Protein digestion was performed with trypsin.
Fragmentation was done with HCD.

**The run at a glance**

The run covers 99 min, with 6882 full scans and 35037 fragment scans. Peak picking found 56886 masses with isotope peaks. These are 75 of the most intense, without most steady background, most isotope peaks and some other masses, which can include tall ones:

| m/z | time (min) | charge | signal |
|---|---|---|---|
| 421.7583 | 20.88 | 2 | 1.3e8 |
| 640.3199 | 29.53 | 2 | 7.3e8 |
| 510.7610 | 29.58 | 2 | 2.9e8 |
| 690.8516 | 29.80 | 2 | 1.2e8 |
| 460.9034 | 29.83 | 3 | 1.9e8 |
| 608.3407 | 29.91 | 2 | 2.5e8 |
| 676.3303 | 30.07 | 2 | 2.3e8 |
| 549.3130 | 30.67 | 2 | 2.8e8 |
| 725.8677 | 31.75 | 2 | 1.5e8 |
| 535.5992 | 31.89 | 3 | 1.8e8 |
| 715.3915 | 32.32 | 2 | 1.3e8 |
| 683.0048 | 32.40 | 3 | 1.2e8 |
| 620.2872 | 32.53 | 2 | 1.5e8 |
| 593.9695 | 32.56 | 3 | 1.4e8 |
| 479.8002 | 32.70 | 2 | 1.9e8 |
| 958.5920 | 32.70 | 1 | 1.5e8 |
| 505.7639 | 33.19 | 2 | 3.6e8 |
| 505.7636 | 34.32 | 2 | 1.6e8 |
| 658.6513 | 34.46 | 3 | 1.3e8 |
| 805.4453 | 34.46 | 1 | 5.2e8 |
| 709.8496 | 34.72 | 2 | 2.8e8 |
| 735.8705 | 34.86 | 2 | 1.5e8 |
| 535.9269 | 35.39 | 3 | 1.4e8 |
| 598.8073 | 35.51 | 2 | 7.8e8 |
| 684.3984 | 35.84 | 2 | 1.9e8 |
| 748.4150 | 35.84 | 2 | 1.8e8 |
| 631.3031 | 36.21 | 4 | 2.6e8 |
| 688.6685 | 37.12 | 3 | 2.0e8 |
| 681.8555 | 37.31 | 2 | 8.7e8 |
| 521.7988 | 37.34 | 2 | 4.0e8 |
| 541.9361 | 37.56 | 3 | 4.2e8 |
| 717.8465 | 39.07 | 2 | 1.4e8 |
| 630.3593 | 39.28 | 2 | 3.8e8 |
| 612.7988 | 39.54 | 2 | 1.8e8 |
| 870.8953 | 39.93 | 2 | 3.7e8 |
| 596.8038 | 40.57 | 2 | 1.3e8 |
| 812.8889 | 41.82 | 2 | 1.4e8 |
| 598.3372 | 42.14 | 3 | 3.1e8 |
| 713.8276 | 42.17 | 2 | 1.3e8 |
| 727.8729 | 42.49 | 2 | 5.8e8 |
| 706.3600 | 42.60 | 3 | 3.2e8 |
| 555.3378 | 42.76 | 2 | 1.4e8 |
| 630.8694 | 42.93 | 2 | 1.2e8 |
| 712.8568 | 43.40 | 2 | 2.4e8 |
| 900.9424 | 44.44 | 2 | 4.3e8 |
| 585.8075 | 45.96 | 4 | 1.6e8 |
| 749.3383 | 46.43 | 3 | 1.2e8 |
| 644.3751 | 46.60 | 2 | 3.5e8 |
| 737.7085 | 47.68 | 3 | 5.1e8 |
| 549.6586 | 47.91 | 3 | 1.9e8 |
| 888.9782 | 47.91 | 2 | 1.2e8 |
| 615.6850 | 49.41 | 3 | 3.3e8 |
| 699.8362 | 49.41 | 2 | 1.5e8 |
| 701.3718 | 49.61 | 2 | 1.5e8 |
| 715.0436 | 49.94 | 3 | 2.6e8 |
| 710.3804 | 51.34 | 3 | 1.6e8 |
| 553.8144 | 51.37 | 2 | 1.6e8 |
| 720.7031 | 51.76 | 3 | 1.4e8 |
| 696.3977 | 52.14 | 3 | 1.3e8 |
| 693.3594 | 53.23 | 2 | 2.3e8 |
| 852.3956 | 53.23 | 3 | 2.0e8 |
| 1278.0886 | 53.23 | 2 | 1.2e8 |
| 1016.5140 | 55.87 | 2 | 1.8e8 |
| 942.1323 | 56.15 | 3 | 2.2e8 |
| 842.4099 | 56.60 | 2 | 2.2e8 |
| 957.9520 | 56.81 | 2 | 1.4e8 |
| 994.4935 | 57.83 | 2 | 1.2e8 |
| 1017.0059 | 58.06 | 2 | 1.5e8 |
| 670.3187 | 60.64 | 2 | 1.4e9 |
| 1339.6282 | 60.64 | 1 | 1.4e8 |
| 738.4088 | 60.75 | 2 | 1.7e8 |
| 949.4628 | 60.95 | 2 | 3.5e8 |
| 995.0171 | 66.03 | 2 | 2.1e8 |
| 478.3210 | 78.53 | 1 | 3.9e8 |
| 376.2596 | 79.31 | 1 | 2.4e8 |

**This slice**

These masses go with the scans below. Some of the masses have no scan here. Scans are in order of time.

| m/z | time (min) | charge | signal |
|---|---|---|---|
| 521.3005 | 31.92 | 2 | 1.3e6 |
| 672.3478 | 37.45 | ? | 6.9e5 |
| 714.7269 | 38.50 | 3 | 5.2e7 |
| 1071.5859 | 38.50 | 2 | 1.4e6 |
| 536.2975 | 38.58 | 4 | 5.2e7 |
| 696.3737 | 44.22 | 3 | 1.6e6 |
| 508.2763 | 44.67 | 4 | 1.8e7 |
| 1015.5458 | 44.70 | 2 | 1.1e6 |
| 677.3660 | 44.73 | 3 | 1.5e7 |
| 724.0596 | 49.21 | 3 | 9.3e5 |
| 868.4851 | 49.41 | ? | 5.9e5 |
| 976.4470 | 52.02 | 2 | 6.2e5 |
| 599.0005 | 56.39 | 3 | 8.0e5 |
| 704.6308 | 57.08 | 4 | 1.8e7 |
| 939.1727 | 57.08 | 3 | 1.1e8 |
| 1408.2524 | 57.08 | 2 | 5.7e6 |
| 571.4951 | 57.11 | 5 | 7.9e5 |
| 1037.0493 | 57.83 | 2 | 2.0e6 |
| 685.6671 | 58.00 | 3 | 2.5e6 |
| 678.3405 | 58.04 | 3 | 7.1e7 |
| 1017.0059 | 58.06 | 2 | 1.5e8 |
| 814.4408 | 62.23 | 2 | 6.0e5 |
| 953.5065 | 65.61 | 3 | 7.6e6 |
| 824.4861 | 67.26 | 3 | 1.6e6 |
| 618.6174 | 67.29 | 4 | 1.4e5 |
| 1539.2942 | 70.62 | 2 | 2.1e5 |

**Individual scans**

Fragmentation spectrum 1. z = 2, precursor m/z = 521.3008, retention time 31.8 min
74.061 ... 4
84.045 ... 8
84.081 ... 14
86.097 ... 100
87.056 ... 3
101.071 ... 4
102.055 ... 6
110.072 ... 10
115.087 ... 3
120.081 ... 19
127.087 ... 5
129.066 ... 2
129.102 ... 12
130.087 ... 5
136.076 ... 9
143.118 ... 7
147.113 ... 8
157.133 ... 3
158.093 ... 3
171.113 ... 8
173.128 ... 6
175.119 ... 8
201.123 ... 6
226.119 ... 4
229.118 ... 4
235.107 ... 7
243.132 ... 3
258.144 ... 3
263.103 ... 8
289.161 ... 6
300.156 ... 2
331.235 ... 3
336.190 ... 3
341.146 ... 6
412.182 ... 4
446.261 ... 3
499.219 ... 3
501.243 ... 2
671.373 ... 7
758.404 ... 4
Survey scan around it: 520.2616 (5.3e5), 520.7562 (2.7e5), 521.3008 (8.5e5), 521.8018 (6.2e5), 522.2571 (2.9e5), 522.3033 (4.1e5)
Peptide candidates:
1. LGLSPQDALK (confidence 99%)
Explained peaks: immonium L/I = 86.097, immonium K-NH3 = 84.081, y1-H2O+ = 129.102, y1+ = 147.113, immonium Q-NH3 = 84.045, b2+ = 171.113, y6+ = 671.373, a2+ = 143.118, internal LS-CO = 173.128, internal PQD = 341.146, internal LS = 201.123, y1-NH3+ = 130.087, internal PQDA = 412.182, internal PQ = 226.119, y7+ = 758.404, immonium Q = 101.071, internal GLS = 258.144, y6++ = 336.190, y4+ = 446.261, y3+ = 331.235, internal DAL = 300.156

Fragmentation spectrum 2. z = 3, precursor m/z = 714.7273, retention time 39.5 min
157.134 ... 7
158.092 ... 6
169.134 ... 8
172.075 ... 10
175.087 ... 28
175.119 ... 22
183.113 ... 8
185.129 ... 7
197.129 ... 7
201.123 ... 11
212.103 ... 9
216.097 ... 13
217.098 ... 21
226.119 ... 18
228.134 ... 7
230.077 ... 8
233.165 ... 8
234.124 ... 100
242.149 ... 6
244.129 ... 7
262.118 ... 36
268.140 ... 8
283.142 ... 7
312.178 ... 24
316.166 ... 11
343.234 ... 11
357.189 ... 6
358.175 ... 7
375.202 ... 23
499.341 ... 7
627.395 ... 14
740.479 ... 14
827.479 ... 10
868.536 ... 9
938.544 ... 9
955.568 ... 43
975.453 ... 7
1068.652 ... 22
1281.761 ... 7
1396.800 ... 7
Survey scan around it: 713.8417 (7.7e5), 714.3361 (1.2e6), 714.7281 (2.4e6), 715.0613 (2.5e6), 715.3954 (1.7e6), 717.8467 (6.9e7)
Peptide candidates:
1. NFLAGDKDNVISQIQRPVK (confidence 99%)
Explained peaks: a2+ = 234.124, y8+ = 955.568, b2+ = 262.118, b3+ = 375.202, y9+ = 1068.652, y5+ = 627.395, y6+ = 740.479, internal SQ = 216.097, y3+ = 343.234, internal IS = 201.123, y7+ = 868.536, y8-NH3+ = 938.544, internal DN = 230.077, internal PV-CO = 169.134, internal IS-H2O = 183.113, internal PV = 197.129, internal DK = 244.129, y11+ = 1281.761, b3-NH3+ = 358.175, y12+ = 1396.800, b9+ = 975.453, internal LA = 185.129, internal LA-CO = 157.134, internal QI = 242.149, b3-H2O+ = 357.189

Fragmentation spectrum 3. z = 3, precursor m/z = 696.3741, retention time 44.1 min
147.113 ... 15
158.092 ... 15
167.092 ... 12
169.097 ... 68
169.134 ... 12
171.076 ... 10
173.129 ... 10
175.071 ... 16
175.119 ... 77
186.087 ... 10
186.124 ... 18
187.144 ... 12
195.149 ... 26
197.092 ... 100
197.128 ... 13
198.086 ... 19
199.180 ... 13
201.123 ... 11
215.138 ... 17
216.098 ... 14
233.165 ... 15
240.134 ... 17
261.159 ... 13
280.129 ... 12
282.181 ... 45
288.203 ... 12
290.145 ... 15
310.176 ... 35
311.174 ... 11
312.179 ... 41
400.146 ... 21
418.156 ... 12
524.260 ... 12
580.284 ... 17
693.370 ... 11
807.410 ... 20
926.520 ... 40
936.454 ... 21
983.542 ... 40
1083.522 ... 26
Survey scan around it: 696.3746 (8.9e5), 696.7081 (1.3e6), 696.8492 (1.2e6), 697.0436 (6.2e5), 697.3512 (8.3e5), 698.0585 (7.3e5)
Peptide candidates:
1. DSNTLLFGQK[+57.0215]PVTVFAHR (confidence 30%)
Explained peaks: y1+ = 175.119, y2+ = 312.179, y8+ = 926.520, b4-H2O+ = 400.146, a2+ = 175.071, y1-NH3+ = 158.092, b4+ = 418.156

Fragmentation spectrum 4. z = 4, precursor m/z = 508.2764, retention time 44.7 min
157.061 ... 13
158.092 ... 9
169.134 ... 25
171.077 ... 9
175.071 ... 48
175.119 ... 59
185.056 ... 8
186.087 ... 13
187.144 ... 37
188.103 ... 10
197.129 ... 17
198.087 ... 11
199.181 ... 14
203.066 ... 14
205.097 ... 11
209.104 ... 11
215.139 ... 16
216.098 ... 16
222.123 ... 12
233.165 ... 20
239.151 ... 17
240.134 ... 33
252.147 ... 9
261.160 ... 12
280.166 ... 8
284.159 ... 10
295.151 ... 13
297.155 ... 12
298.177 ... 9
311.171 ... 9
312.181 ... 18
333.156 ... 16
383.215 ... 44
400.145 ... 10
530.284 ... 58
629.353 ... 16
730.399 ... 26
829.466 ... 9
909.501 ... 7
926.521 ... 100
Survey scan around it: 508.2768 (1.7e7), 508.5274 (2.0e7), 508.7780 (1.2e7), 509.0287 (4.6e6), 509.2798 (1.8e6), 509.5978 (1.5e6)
Peptide candidates:
1. DSNTLLFGQKPVTVFAHR (confidence 99%)
Explained peaks: y8+ = 926.521, y1+ = 175.119, y4+ = 530.284, a2+ = 175.071, y3+ = 383.215, internal TL-CO = 187.144, y6+ = 730.399, internal PV-CO = 169.134, internal LF-CO = 233.165, y2+ = 312.181, internal PV = 197.129, y5+ = 629.353, internal TL = 215.139, internal NT = 216.098, internal FGQ = 333.156, b2+ = 203.066, internal GQ = 186.087, y2-NH3+ = 295.151, internal LF = 261.160, internal NT-H2O = 198.087, internal AH = 209.104, internal FG = 205.097, b4-H2O+ = 400.145, internal NT-CO = 188.103, y7+ = 829.466, y1-NH3+ = 158.092, internal PVT = 298.177, internal PVT-H2O = 280.166, b2-H2O+ = 185.056, y8-NH3+ = 909.501

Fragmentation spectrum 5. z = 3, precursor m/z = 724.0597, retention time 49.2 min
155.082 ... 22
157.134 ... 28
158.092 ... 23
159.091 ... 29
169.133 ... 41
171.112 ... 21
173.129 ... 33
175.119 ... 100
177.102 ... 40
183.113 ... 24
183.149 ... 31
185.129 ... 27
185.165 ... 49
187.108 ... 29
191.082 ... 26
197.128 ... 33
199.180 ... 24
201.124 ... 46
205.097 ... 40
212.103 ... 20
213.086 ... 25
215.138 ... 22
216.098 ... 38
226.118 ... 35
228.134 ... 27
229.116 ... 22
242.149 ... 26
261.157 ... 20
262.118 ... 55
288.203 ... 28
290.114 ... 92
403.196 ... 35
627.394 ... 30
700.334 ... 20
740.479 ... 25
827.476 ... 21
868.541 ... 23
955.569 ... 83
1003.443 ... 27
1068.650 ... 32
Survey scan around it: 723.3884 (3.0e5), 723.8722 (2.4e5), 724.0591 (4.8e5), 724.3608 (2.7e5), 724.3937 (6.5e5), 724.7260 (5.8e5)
Peptide candidates:
1. [+27.9949]-NFLAGDKDNVISQIQRPVK (confidence 40%)
Explained peaks: b2+ = 290.114, y8+ = 955.569, a2+ = 262.118, b3+ = 403.196, y9+ = 1068.650, y5+ = 627.394, b9+ = 1003.443, internal LAG = 242.149, y6+ = 740.479, y7+ = 868.541

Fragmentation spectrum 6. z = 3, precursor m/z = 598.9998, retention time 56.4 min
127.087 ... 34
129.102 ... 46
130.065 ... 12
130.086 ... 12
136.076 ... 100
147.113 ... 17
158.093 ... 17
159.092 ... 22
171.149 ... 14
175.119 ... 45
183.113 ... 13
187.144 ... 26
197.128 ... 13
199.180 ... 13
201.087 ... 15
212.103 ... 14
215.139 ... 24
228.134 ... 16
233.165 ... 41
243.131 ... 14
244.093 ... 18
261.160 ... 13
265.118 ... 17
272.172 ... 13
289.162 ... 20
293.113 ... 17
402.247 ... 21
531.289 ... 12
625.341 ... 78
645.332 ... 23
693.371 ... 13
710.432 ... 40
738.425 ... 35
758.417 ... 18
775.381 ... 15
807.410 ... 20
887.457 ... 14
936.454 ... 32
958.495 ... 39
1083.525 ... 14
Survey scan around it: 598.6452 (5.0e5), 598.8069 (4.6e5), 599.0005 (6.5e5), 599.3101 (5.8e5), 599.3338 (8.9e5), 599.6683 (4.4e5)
Peptide candidates:
1. RLSPGNLVAELNEIGGR (confidence 99%)
Explained peaks: b6+ = 625.341, y1+ = 175.119, a7+ = 710.432, y9+ = 958.495, b7+ = 738.425, b2-NH3++ = 127.087, y6+ = 645.332, y4+ = 402.247, y3+ = 289.162, y7+ = 758.417, y1-NH3+ = 158.093, internal IGG = 228.134, y8+ = 887.457, y5+ = 531.289

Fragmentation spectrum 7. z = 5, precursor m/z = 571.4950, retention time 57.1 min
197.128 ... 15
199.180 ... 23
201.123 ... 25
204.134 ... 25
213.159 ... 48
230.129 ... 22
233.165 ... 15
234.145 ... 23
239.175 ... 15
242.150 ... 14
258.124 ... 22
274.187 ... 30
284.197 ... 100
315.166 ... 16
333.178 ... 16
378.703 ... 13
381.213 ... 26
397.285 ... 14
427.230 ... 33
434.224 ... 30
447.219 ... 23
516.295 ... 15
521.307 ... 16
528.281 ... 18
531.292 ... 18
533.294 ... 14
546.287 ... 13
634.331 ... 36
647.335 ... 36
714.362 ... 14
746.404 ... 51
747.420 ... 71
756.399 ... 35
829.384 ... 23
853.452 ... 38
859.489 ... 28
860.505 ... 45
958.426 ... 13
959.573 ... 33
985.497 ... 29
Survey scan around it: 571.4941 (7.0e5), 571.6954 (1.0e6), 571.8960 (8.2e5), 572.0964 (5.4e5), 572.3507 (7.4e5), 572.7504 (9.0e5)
Peptide candidates:
1. AAVAWEAGKPLVIEEVEVAPPQAGEVR and a calcium ion in place of two protons (+37.947 Da), position not fixed by the fragments (confidence 40%)
Explained peaks: y8+ = 853.452, y7+ = 756.399, y8++ = 427.230, b9-NH3++ = 434.224, y2+ = 274.187, y18++ = 985.497, y5+ = 531.292, b3+ = 242.150, y7++ = 378.703

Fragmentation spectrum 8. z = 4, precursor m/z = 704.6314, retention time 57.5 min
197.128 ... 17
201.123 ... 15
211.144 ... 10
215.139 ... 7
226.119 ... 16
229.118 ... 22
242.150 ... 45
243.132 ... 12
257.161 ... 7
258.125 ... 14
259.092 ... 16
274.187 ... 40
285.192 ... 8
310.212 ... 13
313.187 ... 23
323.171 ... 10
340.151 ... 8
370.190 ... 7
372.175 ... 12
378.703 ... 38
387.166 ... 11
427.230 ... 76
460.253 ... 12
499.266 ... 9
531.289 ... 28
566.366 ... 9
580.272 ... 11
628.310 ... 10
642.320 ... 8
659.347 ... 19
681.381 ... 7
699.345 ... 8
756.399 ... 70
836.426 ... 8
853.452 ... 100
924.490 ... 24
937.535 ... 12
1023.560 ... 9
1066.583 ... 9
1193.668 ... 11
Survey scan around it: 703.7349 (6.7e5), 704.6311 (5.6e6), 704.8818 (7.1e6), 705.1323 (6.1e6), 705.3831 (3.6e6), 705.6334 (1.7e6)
Peptide candidates:
1. AAVAWEAGKPLVIEEVEVAPPQAGEVR (confidence 99%)
Explained peaks: y8+ = 853.452, y8++ = 427.230, y7+ = 756.399, b3+ = 242.150, y2+ = 274.187, y7++ = 378.703, y5+ = 531.289, y9+ = 924.490, b4+ = 313.187, internal EV = 229.118, y6+ = 659.347, internal PQ = 226.119, internal EE = 259.092, internal EV-CO = 201.123, internal AW = 258.125, internal PLV = 310.212, y4+ = 460.253, internal IEE = 372.175, internal IE = 243.132, b12+ = 1193.668, internal AWE = 387.166, internal PPQAGE = 580.272, internal PL = 211.144, b6+ = 628.310, internal PPQ = 323.171, b5+ = 499.266, y10+ = 1023.560, y6-NH3+ = 642.320, y8-NH3+ = 836.426, b7+ = 699.345, a4+ = 285.192, y7-NH3++ = 370.190, internal IE-CO = 215.139, internal PLVIEE = 681.381, y2-NH3+ = 257.161

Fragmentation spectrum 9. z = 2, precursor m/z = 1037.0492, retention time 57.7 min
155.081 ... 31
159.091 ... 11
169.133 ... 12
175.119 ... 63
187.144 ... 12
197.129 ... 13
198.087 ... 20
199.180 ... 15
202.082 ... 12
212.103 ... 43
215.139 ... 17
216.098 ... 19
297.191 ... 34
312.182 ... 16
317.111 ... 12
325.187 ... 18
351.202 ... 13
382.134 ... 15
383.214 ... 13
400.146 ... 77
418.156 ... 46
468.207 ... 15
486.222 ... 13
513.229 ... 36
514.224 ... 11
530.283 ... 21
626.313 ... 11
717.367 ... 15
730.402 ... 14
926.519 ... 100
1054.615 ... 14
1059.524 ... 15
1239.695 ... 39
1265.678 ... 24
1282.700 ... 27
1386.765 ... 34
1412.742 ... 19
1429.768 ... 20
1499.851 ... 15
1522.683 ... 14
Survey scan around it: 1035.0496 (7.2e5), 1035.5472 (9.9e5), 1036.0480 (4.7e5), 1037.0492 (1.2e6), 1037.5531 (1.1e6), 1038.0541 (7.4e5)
Peptide candidates: unidentified

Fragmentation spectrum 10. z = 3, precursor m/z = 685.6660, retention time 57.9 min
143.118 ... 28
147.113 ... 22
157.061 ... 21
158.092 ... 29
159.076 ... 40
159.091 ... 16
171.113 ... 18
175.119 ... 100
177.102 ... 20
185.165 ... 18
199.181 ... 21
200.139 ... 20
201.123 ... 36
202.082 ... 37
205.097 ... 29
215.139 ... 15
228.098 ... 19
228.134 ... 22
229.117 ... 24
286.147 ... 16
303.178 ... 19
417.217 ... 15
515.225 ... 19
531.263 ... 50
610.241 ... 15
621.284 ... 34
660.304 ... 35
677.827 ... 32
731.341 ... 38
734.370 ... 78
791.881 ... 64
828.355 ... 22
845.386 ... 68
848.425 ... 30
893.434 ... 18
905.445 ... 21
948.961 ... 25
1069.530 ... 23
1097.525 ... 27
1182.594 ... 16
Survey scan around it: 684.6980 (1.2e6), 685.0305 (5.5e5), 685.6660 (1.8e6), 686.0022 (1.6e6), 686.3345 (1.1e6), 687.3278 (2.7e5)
Peptide candidates: unassigned

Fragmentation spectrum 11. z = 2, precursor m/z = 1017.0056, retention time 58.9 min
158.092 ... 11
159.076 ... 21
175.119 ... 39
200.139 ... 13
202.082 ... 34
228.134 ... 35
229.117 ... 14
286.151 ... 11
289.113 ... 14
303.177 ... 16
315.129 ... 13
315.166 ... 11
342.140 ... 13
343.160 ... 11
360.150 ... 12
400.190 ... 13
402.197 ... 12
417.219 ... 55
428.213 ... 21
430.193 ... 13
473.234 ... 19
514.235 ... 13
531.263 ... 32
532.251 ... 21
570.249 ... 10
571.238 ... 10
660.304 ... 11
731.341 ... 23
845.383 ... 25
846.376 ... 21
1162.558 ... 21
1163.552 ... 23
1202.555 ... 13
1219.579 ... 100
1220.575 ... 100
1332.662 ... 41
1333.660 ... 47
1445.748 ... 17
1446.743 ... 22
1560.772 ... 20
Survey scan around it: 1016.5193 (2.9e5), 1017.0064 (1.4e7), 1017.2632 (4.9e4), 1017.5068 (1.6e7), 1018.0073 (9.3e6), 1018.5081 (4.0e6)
Peptide candidates:
1. ASSNLDLLGFGINAENNQR (confidence 99%)
Explained peaks: y11+ isotope = 1220.575, y11+ = 1219.579, y3+ = 417.219, y12+ isotope = 1333.660, y12+ = 1332.662, y1+ = 175.119, internal NL = 228.134, internal SN = 202.082, y4+ = 531.263, y7+ = 845.383, y6+ = 731.341, y10+ isotope = 1163.552, y13+ isotope = 1446.743, y10+ = 1162.558, b2+ = 159.076, internal INAE = 428.213, y14+ = 1560.772, b5+ = 473.234, y13+ = 1445.748, y2+ = 303.177, internal SSN = 289.113, internal LD = 229.117, internal NL-CO = 200.139, y3-NH3+ = 400.190, b4-H2O+ = 342.140, y4-NH3+ = 514.235, internal SNLD = 430.193, y11-NH3+ = 1202.555, internal NAE = 315.129, b4+ = 360.150, internal SSNL = 402.197, y1-NH3+ = 158.092, internal NLD = 343.160, internal SNL = 315.166, y5+ = 660.304, y2-NH3+ = 286.151, b6-H2O+ = 570.249, b6-NH3+ = 571.238

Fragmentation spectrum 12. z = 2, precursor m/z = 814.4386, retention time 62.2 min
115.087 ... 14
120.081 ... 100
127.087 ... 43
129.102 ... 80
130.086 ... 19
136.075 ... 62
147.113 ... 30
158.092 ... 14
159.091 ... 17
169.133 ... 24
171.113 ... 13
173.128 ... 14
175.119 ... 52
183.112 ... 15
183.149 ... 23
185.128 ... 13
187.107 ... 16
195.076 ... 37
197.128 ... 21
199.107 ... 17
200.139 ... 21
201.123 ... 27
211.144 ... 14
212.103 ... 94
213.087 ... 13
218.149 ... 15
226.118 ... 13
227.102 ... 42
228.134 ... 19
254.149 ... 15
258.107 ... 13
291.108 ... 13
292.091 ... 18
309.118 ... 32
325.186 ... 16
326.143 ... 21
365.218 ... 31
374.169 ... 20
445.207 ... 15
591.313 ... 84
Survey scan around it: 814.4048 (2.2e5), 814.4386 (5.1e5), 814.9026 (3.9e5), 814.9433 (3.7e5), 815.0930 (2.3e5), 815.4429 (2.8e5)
Peptide candidates:
1. NPNLASLIVDPEFAK (confidence 90%)
Explained peaks: immonium F = 120.081, b2+ = 212.103, y5+ = 591.313, y1-H2O+ = 129.102, internal PE = 227.102, b2-NH3+ = 195.076, b3-NH3+ = 309.118, y3+ = 365.218, y1+ = 147.113, y2-NH3+ = 201.123, b3+ = 326.143, y2-H2O+ = 200.139, internal PEF = 374.169, y1-NH3+ = 130.086, internal NL = 228.134, internal PE-CO = 199.107, internal PNL = 325.186, y2+ = 218.149, internal PEFA = 445.207, internal DP = 213.087, internal LA = 185.128

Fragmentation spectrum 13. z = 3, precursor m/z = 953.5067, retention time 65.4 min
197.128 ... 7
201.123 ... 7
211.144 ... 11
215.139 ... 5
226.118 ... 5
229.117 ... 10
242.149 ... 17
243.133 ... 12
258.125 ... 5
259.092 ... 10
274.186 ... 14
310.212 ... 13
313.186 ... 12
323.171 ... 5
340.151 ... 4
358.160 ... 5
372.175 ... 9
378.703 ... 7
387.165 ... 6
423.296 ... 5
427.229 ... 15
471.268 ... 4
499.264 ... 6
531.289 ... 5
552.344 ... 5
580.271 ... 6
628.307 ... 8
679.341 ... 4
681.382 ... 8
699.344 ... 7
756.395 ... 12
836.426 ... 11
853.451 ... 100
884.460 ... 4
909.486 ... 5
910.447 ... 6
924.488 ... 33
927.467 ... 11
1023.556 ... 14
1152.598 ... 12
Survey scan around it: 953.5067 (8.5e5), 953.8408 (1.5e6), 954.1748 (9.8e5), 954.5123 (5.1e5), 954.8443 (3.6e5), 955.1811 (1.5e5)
Peptide candidates: none found

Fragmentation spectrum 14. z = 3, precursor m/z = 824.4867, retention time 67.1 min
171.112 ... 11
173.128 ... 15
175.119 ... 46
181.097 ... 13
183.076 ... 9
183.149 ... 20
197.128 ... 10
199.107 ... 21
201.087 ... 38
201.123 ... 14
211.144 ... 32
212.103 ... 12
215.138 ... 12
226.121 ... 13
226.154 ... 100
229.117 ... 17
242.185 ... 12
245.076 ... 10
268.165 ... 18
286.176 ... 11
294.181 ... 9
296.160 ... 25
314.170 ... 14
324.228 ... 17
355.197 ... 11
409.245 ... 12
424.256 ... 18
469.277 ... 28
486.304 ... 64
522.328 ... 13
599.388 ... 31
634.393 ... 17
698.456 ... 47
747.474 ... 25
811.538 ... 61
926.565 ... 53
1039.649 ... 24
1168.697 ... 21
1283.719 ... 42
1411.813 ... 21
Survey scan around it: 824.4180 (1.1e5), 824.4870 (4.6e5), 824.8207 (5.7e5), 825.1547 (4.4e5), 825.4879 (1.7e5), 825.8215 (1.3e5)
Peptide candidates:
1. [+42.0106]-ASLPKPTPLLKDELDIVIPTIR (confidence 99%)
Explained peaks: internal PK = 226.154, y4+ = 486.304, y7+ = 811.538, y8+ = 926.565, y6+ = 698.456, y1+ = 175.119, y11+ = 1283.719, b2+ = 201.087, internal LP = 211.144, y5+ = 599.388, y4-NH3+ = 469.277, b3-H2O+ = 296.160, y9+ = 1039.649, y10+ = 1168.697, y12+ = 1411.813, internal PT = 199.107, internal LP-CO = 183.149, internal PKPT = 424.256, internal PLL = 324.228, internal LD = 229.117, internal PKPTPL = 634.393, internal SL-CO = 173.128, b3+ = 314.170, internal SL = 201.123, internal PT-H2O = 181.097, internal PTPLL = 522.328, internal PTPL = 409.245, internal TI = 215.138, internal LK = 242.185, internal PT-CO = 171.112, a3+ = 286.176, internal TI-H2O = 197.128, internal DE = 245.076, b2-H2O+ = 183.076

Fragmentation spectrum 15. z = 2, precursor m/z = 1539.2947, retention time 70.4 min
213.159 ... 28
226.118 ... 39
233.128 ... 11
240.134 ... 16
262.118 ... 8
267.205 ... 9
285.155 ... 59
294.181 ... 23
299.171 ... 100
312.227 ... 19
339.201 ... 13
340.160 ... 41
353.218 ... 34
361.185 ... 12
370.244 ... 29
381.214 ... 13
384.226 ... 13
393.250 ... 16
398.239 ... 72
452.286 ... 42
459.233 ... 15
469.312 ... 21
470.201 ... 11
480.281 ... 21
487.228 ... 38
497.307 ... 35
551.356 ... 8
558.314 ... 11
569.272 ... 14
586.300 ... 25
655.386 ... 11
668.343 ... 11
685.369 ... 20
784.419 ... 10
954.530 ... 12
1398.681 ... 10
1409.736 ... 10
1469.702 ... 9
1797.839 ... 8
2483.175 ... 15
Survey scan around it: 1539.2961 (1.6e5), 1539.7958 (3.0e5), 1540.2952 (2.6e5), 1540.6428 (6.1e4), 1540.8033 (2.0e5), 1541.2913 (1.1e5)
Peptide candidates:
1. GQLVVVPQNFVVAEQAGEEEGLEYVVFK (confidence 90%)
Explained peaks: b3+ = 299.171, b4+ = 398.239, internal PQN = 340.160, internal PQNF = 487.228, b5+ = 497.307, a4+ = 370.244, internal PQNFV = 586.300, y2+ = 294.181, b5-NH3+ = 480.281, a5+ = 469.312, internal PQNFVV = 685.369, internal LVV = 312.227, y3+ = 393.250, b4-NH3+ = 381.214, internal NFV = 361.185, y8+ = 954.530, y5+ = 655.386, y6+ = 784.419, y12+ = 1398.681, y13+ = 1469.702, y16+ = 1797.839

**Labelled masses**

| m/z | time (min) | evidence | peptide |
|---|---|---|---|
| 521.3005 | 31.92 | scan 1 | LGLSPQDALK |
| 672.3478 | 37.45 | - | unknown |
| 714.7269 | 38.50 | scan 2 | NFLAGDKDNVISQIQRPVK |
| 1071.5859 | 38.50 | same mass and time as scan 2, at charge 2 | NFLAGDKDNVISQIQRPVK |
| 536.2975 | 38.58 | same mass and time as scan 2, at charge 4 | NFLAGDKDNVISQIQRPVK |
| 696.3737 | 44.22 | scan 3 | DSNTLLFGQK[+57.0215]PVTVFAHR (only a guess) |
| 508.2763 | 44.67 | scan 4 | DSNTLLFGQKPVTVFAHR |
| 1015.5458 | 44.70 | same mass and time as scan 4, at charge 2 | DSNTLLFGQKPVTVFAHR |
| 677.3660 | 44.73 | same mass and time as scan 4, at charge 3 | DSNTLLFGQKPVTVFAHR |
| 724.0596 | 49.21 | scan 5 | [+27.9949]-NFLAGDKDNVISQIQRPVK (only a guess) |
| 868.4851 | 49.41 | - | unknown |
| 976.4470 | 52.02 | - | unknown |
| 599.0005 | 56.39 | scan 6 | RLSPGNLVAELNEIGGR |
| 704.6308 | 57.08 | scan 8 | AAVAWEAGKPLVIEEVEVAPPQAGEVR |
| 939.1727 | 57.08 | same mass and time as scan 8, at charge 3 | AAVAWEAGKPLVIEEVEVAPPQAGEVR |
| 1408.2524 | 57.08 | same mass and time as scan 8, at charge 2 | AAVAWEAGKPLVIEEVEVAPPQAGEVR |
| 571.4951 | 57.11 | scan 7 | AAVAWEAGKPLVIEEVEVAPPQAGEVR with a calcium ion in place of two protons (+37.947 Da); the site is not settled (only a guess) |
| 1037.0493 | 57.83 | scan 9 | unknown |
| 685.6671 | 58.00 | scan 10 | unknown |
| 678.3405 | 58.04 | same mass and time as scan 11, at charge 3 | ASSNLDLLGFGINAENNQR |
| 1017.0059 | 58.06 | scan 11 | ASSNLDLLGFGINAENNQR |
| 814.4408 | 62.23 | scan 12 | NPNLASLIVDPEFAK |
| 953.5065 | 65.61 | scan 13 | unknown |
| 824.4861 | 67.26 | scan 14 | [+42.0106]-ASLPKPTPLLKDELDIVIPTIR |
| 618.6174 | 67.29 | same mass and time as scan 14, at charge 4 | [+42.0106]-ASLPKPTPLLKDELDIVIPTIR |
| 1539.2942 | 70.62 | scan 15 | GQLVVVPQNFVVAEQAGEEEGLEYVVFK |